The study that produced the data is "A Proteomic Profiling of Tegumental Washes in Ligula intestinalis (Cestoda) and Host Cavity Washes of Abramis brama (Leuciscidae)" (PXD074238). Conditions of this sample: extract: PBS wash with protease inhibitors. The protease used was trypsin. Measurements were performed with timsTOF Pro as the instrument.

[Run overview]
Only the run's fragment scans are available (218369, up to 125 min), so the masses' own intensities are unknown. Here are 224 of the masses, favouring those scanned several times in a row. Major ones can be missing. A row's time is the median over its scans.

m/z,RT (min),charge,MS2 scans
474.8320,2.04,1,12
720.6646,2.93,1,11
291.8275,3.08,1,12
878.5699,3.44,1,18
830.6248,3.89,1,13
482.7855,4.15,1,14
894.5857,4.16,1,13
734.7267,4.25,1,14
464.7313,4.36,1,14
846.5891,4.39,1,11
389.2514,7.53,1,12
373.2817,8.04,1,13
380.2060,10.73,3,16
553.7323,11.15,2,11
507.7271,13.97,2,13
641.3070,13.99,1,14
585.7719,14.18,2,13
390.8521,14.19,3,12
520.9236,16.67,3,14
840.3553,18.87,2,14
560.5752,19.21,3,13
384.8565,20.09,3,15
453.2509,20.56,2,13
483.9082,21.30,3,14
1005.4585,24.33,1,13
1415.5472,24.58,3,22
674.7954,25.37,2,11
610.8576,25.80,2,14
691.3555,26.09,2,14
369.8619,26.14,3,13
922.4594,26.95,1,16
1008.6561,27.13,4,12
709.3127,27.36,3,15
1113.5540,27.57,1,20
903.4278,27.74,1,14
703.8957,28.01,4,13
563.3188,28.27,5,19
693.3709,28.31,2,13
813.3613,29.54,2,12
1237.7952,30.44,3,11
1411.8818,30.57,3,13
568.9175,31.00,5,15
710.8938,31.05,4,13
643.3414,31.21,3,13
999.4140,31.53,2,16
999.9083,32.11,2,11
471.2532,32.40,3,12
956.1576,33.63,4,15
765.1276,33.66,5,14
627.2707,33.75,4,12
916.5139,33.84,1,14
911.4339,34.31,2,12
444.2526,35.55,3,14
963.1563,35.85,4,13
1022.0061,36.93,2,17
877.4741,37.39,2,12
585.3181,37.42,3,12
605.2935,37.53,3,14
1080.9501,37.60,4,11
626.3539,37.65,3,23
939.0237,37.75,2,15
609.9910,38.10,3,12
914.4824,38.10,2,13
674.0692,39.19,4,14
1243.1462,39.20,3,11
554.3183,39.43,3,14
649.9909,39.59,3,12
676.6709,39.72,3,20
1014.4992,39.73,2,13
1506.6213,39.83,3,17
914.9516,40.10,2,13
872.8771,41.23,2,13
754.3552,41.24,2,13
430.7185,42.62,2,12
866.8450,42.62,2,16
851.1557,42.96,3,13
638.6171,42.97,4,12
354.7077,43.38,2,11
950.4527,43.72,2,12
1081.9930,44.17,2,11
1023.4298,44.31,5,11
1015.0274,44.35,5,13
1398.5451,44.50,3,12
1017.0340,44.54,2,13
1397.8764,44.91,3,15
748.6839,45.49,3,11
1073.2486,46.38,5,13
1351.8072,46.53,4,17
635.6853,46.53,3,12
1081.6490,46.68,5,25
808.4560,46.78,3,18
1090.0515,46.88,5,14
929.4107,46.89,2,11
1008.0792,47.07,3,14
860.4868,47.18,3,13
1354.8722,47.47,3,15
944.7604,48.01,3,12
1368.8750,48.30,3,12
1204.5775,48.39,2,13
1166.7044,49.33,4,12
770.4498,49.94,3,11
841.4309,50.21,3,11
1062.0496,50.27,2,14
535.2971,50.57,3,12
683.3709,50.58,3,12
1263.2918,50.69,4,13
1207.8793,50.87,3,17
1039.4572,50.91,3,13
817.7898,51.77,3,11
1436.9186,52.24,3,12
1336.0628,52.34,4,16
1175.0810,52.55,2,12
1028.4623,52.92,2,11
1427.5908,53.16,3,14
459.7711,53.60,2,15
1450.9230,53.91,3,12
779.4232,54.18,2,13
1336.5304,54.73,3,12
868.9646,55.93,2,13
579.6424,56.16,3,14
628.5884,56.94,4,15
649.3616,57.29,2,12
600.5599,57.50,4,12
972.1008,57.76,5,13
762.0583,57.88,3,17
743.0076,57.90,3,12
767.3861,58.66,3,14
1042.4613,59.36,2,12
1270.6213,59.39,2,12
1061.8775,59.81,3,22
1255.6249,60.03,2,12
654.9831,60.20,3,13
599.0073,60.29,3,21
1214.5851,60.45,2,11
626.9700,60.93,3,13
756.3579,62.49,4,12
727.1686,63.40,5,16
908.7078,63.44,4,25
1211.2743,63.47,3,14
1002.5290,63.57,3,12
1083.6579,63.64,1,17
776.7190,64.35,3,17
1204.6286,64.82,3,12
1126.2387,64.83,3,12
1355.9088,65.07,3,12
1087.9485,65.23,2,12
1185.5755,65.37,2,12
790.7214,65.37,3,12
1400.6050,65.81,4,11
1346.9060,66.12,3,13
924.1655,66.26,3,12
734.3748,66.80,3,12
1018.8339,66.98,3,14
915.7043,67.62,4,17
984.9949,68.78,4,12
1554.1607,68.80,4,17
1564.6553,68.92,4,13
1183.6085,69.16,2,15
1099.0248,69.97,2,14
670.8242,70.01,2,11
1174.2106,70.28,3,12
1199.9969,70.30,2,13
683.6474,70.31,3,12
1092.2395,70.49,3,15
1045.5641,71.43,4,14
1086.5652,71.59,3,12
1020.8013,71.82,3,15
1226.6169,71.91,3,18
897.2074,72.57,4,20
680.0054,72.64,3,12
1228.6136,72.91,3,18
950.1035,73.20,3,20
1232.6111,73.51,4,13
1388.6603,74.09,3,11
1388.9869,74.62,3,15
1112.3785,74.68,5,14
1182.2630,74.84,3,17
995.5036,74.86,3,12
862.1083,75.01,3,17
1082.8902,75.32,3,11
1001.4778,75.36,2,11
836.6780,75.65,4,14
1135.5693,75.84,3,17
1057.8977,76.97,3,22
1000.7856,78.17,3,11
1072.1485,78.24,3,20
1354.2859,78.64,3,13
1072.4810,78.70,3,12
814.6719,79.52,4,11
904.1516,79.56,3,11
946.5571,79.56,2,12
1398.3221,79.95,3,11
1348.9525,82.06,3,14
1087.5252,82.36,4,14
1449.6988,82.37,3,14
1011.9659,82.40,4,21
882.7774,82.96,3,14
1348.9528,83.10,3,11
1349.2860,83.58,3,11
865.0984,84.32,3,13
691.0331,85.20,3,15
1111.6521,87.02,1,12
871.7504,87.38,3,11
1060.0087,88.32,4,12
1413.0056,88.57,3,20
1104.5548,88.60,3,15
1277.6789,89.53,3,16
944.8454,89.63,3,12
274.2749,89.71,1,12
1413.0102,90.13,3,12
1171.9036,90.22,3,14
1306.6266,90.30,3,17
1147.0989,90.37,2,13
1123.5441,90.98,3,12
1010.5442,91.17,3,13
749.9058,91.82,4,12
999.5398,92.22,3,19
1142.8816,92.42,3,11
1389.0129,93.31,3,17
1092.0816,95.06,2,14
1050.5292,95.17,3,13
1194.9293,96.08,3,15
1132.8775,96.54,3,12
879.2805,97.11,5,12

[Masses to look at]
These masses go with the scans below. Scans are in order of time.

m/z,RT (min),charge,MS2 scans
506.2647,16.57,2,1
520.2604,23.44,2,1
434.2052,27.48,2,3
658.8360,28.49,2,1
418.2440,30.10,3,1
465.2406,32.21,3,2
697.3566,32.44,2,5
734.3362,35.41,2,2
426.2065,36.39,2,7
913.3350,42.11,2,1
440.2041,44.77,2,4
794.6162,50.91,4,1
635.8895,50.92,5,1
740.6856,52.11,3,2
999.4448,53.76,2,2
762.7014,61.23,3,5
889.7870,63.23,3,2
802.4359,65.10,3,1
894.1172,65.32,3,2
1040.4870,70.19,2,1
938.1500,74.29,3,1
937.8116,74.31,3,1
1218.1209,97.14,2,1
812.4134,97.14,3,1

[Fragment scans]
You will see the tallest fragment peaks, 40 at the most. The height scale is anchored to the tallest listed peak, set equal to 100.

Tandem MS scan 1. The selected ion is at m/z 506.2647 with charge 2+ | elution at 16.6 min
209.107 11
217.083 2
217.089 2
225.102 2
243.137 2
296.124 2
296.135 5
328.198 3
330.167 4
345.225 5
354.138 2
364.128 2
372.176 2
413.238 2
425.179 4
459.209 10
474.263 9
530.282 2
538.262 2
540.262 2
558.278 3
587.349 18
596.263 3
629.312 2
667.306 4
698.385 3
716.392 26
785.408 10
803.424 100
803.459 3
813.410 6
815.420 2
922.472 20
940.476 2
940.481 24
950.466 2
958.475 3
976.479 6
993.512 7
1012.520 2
Assignments:
217.083: int(SE)
296.135: b3
328.198: y3-NH3
330.167: int(SEL)
345.225: y3
354.138: int(HSE)
372.176: int(ELE)
413.238: int(LEVA)
425.179: b4
459.209: int(SELE)
474.263: y4
538.262: b5
587.349: y5
667.306: b6
698.385: y6-H2O
716.392: y6
785.408: y7-H2O
803.424: y7
922.472: y8-H2O
940.481: y8
Interpretation: AHSELEVAR
Reliability: 99%
Other contenders: none close

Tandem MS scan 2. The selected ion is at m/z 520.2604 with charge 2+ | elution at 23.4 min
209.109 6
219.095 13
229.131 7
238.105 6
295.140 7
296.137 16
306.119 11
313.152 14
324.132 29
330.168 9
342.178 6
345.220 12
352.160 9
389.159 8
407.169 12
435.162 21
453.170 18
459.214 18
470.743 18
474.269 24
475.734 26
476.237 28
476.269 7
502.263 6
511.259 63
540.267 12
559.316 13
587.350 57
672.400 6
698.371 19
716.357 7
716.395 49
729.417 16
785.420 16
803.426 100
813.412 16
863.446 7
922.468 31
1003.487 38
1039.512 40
Against scan 1, the neutral mass is about 27.99 Da heavier. Recurring here: scan 1's y3, y4, y5, y6 and y7. Shifted by that mass: scan 1's b3 to 324.132, b4 to 453.170.
Assignments:
229.131: y2-NH3
296.137: a3
306.119: b3-H2O
324.132: b3
330.168: int(SEL)
345.220: y3
435.162: b4-H2O
453.170: b4
470.743: y8 2+
474.269: y4
511.259: precursor-H2O 2+
587.350: y5
698.371: y6-H2O
716.395: y6
785.420: y7-H2O
803.426: y7
922.468: y8-H2O
1039.512: precursor
Interpretation: [Formyl]-AHSELEVAR
Reliability: 90%
Other contenders: none close

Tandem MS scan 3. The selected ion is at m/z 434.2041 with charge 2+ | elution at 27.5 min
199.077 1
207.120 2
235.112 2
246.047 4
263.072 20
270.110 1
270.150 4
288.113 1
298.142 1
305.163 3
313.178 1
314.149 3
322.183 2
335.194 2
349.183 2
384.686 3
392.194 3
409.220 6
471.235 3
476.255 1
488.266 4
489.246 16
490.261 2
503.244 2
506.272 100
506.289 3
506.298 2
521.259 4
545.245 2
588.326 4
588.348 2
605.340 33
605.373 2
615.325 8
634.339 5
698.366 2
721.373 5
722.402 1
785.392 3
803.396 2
Assignments:
263.072: b2
298.142: b3-CH4SO
305.163: y2-NH3
392.194: y3-NH3
409.220: y3
488.266: y4-H2O
489.246: y4-NH3
506.272: y4
605.340: y5
Interpretation: DM[Oxidation]VPSFR
Reliability: 98%
Other contenders: none close

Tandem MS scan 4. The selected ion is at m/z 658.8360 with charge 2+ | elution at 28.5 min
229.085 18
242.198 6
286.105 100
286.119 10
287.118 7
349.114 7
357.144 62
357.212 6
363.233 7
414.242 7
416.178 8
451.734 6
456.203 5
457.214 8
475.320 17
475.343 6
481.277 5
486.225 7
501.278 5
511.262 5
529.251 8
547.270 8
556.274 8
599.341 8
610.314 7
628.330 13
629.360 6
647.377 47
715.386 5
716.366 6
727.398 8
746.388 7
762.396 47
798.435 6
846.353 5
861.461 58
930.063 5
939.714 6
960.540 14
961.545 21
Assignments:
229.085: b2
286.105: b3
357.144: b4
357.212: int(DKL)
416.178: int(DGDK)
456.203: b5
475.320: y4
629.360: y6-H2O
647.377: y6
762.396: y7
861.461: y8
960.540: y9
Interpretation: [Acetyl]-ADGAVVDGDKLSK
Reliability: 99%
Other contenders: none close

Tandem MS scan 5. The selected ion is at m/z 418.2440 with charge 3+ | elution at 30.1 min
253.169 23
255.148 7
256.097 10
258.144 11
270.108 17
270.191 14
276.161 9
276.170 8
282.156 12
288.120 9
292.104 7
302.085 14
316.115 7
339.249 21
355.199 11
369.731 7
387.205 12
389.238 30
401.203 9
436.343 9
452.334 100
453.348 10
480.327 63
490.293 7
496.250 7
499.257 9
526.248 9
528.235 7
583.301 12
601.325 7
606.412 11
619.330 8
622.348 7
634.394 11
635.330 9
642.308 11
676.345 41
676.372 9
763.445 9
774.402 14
Assignments:
253.169: b2-NH3
258.144: y2-H2O
270.108: int(GET-H2O)
270.191: b2
288.120: int(GET)
339.249: a3
387.205: y7 2+
389.238: y3
401.203: int(GETL)
452.334: a4
480.327: b4
601.325: y5-H2O
619.330: y5
634.394: b6
676.345: y6
763.445: b7
Interpretation: LRPLPGETLEK
Reliability: 99%
Other contenders: none close

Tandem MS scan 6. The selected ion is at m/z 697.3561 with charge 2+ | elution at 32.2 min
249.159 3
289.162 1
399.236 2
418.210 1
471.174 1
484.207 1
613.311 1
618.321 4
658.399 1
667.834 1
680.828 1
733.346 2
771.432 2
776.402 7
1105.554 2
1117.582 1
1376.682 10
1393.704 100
Assignments: none
Interpretation: no peptide assigned

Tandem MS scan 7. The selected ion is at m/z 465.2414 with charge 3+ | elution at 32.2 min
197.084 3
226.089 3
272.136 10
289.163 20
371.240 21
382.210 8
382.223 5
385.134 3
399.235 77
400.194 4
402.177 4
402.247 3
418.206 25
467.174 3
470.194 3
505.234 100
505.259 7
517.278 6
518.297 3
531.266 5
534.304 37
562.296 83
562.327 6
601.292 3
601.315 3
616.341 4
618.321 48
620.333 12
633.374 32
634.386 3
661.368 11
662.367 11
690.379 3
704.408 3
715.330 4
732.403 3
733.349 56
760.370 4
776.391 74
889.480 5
Assignments: none
Interpretation: no reliable match

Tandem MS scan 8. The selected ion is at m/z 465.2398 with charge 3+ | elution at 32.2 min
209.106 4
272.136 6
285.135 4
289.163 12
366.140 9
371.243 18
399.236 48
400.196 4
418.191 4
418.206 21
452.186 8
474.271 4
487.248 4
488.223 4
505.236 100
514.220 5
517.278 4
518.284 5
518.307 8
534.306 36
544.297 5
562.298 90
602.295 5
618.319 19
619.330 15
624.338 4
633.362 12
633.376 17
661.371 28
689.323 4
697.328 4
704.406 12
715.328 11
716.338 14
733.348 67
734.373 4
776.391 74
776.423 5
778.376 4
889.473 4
Assignments: none
Interpretation: unassigned

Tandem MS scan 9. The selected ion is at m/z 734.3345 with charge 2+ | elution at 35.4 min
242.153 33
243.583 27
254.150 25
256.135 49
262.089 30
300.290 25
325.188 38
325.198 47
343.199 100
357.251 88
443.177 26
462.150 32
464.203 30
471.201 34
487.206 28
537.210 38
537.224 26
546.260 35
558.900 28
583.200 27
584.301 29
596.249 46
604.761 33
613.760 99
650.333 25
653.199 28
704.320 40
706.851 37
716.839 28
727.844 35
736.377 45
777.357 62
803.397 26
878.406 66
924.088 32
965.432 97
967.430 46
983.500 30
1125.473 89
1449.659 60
Assignments:
242.153: b3
325.188: b4-H2O
343.199: b4
357.251: y3
604.761: y10-H2O 2+
613.760: y10 2+
777.357: y6
878.406: y7
965.432: y8
1125.473: y9
Interpretation: AGLTC[Carbamidomethyl]STEC[Carbamidomethyl]MPIK
Reliability: 99%
Other contenders: none close

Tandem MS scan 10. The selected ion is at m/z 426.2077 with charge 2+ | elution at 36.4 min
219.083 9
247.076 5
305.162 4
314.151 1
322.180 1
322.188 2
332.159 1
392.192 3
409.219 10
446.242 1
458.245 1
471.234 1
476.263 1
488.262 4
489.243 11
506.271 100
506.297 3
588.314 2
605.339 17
Against scan 3, the neutral mass is about 15.99 Da lighter. The peaks in common include that scan's y3, y4 and y5. Shifted by that mass: that scan's b2 to 247.076.
Assignments:
219.083: a2
247.076: b2
305.162: y2-NH3
314.151: int(PSF-H2O)
322.188: y2
332.159: int(PSF)
392.192: y3-NH3
409.219: y3
488.262: y4-H2O
489.243: y4-NH3
506.271: y4
588.314: y5-NH3
605.339: y5
Interpretation: DMVPSFR
Reliability: 98%
Other contenders: none close

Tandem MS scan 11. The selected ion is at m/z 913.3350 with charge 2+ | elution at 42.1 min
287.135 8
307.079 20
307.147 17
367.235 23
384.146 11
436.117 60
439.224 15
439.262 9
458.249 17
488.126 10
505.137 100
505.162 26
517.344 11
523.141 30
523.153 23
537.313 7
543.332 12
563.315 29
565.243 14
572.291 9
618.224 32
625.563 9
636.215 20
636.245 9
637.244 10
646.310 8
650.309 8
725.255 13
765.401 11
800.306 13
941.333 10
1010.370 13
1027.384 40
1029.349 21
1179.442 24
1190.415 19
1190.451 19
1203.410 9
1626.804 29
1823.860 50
Assignments:
307.079: b2
307.147: y2
436.117: b3
505.137: b4-H2O
523.153: b4
565.243: y4
618.224: b5-H2O
636.245: b5
725.255: y5
1010.370: y8-NH3
1027.384: y8
1190.451: y9
Interpretation: C[Pyro-carbamidomethyl]YESLYSNTC[Carbamidomethyl]EEC[Carbamidomethyl]K
Reliability: 75%
Other contenders: none close

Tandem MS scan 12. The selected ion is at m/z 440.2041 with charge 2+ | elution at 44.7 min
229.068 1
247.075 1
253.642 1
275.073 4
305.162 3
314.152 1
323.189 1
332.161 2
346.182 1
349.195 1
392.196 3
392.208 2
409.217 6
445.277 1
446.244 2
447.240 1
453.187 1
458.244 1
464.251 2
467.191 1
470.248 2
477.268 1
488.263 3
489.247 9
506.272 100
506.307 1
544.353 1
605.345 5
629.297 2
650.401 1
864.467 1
Against scan 10, the neutral mass is about 27.99 Da heavier. The peaks in common include that scan's y3, y4 and y5. Moved by the same mass: scan 10's b2 to 275.073.
Assignments:
247.075: a2
253.642: y4 2+
275.073: b2
305.162: y2-NH3
314.152: int(PSF-H2O)
332.161: int(PSF)
392.196: y3-NH3
409.217: y3
453.187: b4-H2O
488.263: y4-H2O
489.247: y4-NH3
506.272: y4
605.345: y5
Interpretation: [Formyl]-DMVPSFR
Reliability: 90%
Other contenders: none close

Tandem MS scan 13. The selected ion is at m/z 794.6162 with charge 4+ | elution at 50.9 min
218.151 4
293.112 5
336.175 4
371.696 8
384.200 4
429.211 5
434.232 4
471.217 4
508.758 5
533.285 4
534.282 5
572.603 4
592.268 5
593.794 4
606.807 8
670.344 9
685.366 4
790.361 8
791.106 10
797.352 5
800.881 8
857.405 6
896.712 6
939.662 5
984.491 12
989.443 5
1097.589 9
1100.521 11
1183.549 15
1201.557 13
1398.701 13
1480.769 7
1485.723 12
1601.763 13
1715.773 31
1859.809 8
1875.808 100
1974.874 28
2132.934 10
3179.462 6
Assignments:
384.200: int(VFH)
429.211: b8 2+
533.285: y4
572.603: y14 3+
592.268: b11-H2O 2+
606.807: y10 2+
670.344: y5
790.361: precursor-NH3 4+
800.881: y13 2+
857.405: b8
984.491: y8
1097.589: y9
1100.521: b10
1183.549: b11-H2O
1201.557: b11
1398.701: y11
1485.723: y12
1715.773: y14
1875.808: y15
1974.874: y16
2132.934: y18
Interpretation: LEVFHSGSWGTVC[Carbamidomethyl]DDSWDIKDAHVVC[Carbamidomethyl]R
Reliability: 99%
Other contenders: none close

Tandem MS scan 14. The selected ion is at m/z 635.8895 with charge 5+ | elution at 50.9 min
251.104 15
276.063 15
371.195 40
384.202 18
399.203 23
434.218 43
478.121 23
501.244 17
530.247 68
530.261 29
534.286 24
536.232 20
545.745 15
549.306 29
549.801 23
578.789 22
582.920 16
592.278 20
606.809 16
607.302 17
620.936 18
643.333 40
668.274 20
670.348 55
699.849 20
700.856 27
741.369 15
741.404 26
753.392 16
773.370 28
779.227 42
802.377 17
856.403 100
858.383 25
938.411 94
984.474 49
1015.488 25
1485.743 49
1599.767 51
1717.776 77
Same neutral mass as scan 13, at another charge and at about the same time. Recurring here: scan 13's y5, y10 2+ and y12.
Assignments:
371.195: y6 2+
384.202: int(VFH)
434.218: y3
478.121: int(C[Carbamidomethyl]DDS)
549.306: y9 2+
592.278: b11-H2O 2+
606.809: y10 2+
670.348: y5
699.849: y11 2+
741.369: y6
856.403: y7
858.383: y14 2+
938.411: y15 2+
1485.743: y12
Interpretation: LEVFHSGSWGTVC[Carbamidomethyl]DDSWDIKDAHVVC[Carbamidomethyl]R
Reliability: 90%
Other contenders: none close

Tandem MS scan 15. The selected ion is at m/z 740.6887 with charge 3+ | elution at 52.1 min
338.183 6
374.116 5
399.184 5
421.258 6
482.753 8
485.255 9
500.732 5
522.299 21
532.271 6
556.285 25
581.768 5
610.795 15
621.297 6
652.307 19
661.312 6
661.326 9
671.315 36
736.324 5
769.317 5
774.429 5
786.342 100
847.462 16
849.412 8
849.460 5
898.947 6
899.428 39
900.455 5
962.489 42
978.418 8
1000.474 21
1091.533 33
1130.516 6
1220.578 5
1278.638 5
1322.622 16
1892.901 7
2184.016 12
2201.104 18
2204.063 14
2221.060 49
Assignments: none
Interpretation: unidentified

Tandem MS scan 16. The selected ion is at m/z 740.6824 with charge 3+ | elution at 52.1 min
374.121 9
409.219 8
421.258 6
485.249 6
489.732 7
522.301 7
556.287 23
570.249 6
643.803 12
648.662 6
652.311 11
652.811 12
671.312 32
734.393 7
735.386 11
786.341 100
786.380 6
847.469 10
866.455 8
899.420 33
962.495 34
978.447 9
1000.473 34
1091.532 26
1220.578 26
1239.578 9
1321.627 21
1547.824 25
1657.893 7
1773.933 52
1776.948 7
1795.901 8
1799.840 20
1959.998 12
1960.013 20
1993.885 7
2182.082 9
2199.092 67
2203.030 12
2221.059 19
Assignments: none
Interpretation: unknown

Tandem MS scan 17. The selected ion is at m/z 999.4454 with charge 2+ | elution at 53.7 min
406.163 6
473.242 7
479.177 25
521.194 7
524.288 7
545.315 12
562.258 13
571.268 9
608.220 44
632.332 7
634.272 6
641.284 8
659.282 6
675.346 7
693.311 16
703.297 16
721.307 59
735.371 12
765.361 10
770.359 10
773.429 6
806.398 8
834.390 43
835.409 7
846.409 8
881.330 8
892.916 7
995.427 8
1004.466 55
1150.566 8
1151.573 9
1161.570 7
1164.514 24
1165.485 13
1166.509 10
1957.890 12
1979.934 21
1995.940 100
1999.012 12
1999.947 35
Assignments:
479.177: b4
608.220: b5
693.311: a6
703.297: b6-H2O
721.307: b6
806.398: a7
834.390: b7
1004.466: y9
1164.514: y10
Interpretation: SEDFELIC[Carbamidomethyl]PNTPDTTMK
Reliability: 90%
Other contenders: none close

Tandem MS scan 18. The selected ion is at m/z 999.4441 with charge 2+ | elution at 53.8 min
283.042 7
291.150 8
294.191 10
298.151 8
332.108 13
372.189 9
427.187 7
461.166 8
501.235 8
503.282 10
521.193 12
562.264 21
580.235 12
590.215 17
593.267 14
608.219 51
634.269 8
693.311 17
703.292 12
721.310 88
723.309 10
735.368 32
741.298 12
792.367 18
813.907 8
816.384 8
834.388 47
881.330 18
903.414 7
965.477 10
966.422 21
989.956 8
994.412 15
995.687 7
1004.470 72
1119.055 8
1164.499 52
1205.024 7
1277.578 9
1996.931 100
Same precursor as scan 17 and at about the same time. Shared peaks include that scan's b5, b6, b7, y9 and y10.
Assignments:
332.108: b3
461.166: b4-H2O
503.282: int(FELI)
590.215: b5-H2O
608.219: b5
693.311: a6
703.292: b6-H2O
721.310: b6
816.384: b7-H2O
834.388: b7
966.422: a8
994.412: b8
1004.470: y9
1164.499: y10
1277.578: y11
Interpretation: SEDFELIC[Carbamidomethyl]PNTPDTTMK
Reliability: 90%
Other contenders: none close

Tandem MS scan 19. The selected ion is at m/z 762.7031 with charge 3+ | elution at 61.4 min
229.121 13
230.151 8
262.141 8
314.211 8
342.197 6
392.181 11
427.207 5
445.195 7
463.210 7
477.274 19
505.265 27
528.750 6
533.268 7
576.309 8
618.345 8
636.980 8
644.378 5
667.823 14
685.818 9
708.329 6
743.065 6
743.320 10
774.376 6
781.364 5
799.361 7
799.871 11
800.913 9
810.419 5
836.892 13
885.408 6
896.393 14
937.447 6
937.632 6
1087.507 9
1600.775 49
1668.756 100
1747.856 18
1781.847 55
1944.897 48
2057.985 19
Assignments:
229.121: b2
392.181: b3
445.195: y4-NH3
505.265: b4
618.345: b5
708.329: y6
799.361: y15 2+
1668.756: y16
1781.847: y17
2057.985: y19
Interpretation: [Formyl]-SIYILASVLTESGSEM[Oxidation]VDAEK
Reliability: 30%
Other contenders: none close

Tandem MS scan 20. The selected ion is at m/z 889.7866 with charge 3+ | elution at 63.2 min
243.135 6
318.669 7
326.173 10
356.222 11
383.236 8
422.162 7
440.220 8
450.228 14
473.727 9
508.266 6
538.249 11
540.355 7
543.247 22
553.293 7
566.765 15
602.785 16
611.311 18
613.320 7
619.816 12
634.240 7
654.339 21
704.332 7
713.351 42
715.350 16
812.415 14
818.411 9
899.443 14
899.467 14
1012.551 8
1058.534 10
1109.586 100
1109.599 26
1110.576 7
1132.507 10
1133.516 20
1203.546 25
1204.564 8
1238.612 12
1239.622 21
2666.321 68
Assignments: none
Interpretation: no peptide assigned

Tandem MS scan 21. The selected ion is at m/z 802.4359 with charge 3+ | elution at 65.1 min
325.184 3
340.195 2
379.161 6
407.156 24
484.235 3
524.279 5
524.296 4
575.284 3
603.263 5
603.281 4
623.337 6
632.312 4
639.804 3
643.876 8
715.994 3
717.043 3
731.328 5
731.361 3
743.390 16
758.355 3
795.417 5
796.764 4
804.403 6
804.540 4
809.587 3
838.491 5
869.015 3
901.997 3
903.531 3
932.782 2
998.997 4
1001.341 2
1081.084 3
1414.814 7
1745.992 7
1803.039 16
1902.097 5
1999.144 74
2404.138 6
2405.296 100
Assignments:
325.184: int(PVGA)
340.195: y3
379.161: a4
407.156: b4
524.279: y5
575.284: a6
603.281: b6
643.876: y12 2+
731.328: b8
796.764: precursor-NH3 3+
1081.084: b21-H2O 2+
1414.814: y13
1745.992: y16
1803.039: y17
1902.097: y18
1999.144: y19
2405.296: precursor
Interpretation: YGGEPVGAFLQPSLRPLVPSIAH
Reliability: 90%
Other contenders: none close

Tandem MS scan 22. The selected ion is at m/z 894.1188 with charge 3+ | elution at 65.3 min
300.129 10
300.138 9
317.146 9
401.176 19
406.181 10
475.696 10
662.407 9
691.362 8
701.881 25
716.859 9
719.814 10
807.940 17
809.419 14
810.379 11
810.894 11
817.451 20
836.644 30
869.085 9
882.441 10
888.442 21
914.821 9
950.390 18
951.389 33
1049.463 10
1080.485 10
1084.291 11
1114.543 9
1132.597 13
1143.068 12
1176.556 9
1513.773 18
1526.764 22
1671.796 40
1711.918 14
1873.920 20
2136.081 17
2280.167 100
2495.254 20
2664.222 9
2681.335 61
Assignments:
300.129: b3
401.176: b4
475.696: y8 2+
807.940: b15-NH3 2+
810.379: y14 2+
888.442: precursor-NH3 3+
950.390: y8
1049.463: y9
2280.167: y20
2495.254: y22
Interpretation: GQNTPTVIHIPLFNVVNC[Carbamidomethyl]GDKLED
Reliability: 80%
Other contenders: none close

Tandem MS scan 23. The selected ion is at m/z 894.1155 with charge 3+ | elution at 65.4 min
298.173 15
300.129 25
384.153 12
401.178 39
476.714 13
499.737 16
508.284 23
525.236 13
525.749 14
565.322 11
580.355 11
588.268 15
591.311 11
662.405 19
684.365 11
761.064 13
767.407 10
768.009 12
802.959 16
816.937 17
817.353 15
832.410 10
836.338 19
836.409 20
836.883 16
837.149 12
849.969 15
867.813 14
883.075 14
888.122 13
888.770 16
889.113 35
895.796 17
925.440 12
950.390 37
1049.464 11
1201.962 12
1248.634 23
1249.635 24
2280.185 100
Assignments:
300.129: b3
384.153: b4-NH3
401.178: b4
525.236: y9 2+
836.338: y7
888.122: precursor-H2O 3+
950.390: y8
1049.464: y9
2280.185: y20
Interpretation: GQNTPTVIHIPLFNVVNC[Carbamidomethyl]GDKLED
Reliability: 60%
Other contenders: none close

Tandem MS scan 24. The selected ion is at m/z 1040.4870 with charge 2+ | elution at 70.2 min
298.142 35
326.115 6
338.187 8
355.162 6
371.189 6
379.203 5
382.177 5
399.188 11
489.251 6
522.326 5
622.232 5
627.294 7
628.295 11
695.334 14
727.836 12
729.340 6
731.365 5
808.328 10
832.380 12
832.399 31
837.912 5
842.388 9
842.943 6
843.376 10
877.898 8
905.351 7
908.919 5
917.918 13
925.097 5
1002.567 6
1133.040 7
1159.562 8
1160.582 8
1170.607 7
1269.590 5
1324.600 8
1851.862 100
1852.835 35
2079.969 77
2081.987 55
Assignments:
338.187: y2
379.203: b4-H2O
399.188: int(PAET)
627.294: b6
695.334: y5
832.399: y6
842.388: y13 2+
877.898: y14 2+
917.918: y15-NH3 2+
1159.562: y9
1851.862: y15
2079.969: precursor
Interpretation: DIPAETMYDVLHDIEYR
Reliability: 99%
Other contenders: none close

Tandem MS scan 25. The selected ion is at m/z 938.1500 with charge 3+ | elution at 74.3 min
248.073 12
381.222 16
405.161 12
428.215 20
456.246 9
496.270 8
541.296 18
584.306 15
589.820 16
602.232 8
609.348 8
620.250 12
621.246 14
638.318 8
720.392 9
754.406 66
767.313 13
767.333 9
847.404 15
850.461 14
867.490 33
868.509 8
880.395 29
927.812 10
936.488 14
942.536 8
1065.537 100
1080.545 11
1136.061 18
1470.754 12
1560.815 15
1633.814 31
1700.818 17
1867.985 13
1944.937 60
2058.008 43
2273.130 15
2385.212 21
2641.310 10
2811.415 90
Assignments:
381.222: y3
405.161: int(PFC[Carbamidomethyl])
428.215: b5
456.246: int(ELNV)
541.296: b6
589.820: y10 2+
620.250: int(PFC[Carbamidomethyl]SQ)
638.318: b7-NH3
754.406: b8
767.313: int(PFC[Carbamidomethyl]SQF)
850.461: b9-NH3
867.490: b9
1065.537: y9
1136.061: y19 2+
1633.814: b15
1700.818: y14
1944.937: y16
2058.008: y17
2641.310: y23
2811.415: precursor
Interpretation: AVGAELNVLPFC[Carbamidomethyl]SQFIPMEVIDHPK via the M+1 peak
Reliability: 90%
Other contenders: none close

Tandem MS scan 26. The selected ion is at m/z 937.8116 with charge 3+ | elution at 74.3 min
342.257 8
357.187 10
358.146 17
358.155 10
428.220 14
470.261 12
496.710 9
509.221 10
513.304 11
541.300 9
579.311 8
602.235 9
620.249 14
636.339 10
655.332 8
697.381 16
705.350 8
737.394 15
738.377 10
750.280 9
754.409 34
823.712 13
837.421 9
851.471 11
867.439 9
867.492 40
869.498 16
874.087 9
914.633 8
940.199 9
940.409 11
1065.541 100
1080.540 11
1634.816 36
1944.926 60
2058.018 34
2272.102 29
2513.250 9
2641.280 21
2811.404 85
Assignments:
428.220: b5
513.304: a6
541.300: b6
620.249: int(PFC[Carbamidomethyl]SQ)
655.332: b7
737.394: b8-NH3
754.409: b8
867.492: b9
1065.541: y9
1944.926: y16
2058.018: y17
2513.250: y21
2641.280: y23
2811.404: precursor
Interpretation: AVGAELNVLPFC[Carbamidomethyl]SQFIPMEVIDHPK
Reliability: 90%
Other contenders: none close

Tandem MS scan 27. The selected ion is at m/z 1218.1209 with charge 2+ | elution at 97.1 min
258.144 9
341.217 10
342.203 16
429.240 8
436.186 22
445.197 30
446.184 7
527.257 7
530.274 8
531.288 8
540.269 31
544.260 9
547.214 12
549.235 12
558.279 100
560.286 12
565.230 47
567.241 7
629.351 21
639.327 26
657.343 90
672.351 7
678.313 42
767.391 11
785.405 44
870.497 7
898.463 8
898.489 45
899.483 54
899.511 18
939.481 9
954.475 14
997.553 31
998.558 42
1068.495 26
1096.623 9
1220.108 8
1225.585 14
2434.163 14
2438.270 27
Assignments:
258.144: y2-H2O
341.217: int(LVQ)
342.203: int(VEL)
436.186: y3
445.197: b4
540.269: b5-H2O
547.214: y4-H2O
558.279: b5
565.230: y4
629.351: a6
639.327: b6-H2O
657.343: b6
678.313: y5
767.391: b7-H2O
785.405: b7
870.497: a8
898.489: b8
939.481: y16 2+
954.475: y7
997.553: b9
1068.495: y8
1096.623: b10
Interpretation: SEVELVQLVVDGVNYLIEC[Carbamidomethyl]EK
Reliability: 99%
Other contenders: none close

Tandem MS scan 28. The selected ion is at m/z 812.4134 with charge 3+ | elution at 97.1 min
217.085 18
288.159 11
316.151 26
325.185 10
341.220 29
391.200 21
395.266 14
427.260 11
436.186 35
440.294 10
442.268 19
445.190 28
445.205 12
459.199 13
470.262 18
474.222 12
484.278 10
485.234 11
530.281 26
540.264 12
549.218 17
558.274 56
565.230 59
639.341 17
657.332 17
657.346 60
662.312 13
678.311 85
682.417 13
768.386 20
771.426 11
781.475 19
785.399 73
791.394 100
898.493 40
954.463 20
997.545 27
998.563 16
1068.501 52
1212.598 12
The same neutral mass as scan 27, in a different charge state and at about the same time. Shared peaks include that scan's b7, b8, b9, y3, y4, y5, y7 and y8.
Assignments:
217.085: b2
288.159: a3
316.151: b3
341.220: int(LVQ)
391.200: int(NYL)
436.186: y3
445.190: b4
470.262: int(ELVQ)
530.281: a5
540.264: b5-H2O
558.274: b5
565.230: y4
639.341: b6-H2O
657.346: b6
678.311: y5
768.386: b7-NH3
785.399: b7
791.394: y6
898.493: b8
954.463: y7
997.545: b9
1068.501: y8
Interpretation: SEVELVQLVVDGVNYLIEC[Carbamidomethyl]EK
Reliability: 99%
Other contenders: none close

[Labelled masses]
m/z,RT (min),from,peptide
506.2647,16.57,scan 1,AHSELEVAR
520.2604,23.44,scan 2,[Formyl]-AHSELEVAR
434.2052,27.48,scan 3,DM[Oxidation]VPSFR
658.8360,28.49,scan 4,[Acetyl]-ADGAVVDGDKLSK
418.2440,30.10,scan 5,LRPLPGETLEK
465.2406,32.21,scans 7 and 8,not assigned
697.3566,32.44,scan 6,not assigned
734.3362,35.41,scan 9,AGLTC[Carbamidomethyl]STEC[Carbamidomethyl]MPIK
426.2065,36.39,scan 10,DMVPSFR
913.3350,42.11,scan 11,C[Pyro-carbamidomethyl]YESLYSNTC[Carbamidomethyl]EEC[Carbamidomethyl]K (uncertain)
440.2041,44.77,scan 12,[Formyl]-DMVPSFR
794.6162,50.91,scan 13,LEVFHSGSWGTVC[Carbamidomethyl]DDSWDIKDAHVVC[Carbamidomethyl]R
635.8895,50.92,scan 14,LEVFHSGSWGTVC[Carbamidomethyl]DDSWDIKDAHVVC[Carbamidomethyl]R
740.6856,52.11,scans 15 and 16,not assigned
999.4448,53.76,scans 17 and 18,SEDFELIC[Carbamidomethyl]PNTPDTTMK
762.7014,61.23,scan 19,[Formyl]-SIYILASVLTESGSEM[Oxidation]VDAEK (only a guess)
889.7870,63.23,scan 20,not assigned
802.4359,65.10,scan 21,YGGEPVGAFLQPSLRPLVPSIAH
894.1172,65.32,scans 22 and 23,GQNTPTVIHIPLFNVVNC[Carbamidomethyl]GDKLED (uncertain)
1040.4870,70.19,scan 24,DIPAETMYDVLHDIEYR
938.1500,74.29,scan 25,AVGAELNVLPFC[Carbamidomethyl]SQFIPMEVIDHPK via the M+1 peak
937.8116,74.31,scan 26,AVGAELNVLPFC[Carbamidomethyl]SQFIPMEVIDHPK
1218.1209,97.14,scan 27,SEVELVQLVVDGVNYLIEC[Carbamidomethyl]EK
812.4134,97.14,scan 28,SEVELVQLVVDGVNYLIEC[Carbamidomethyl]EK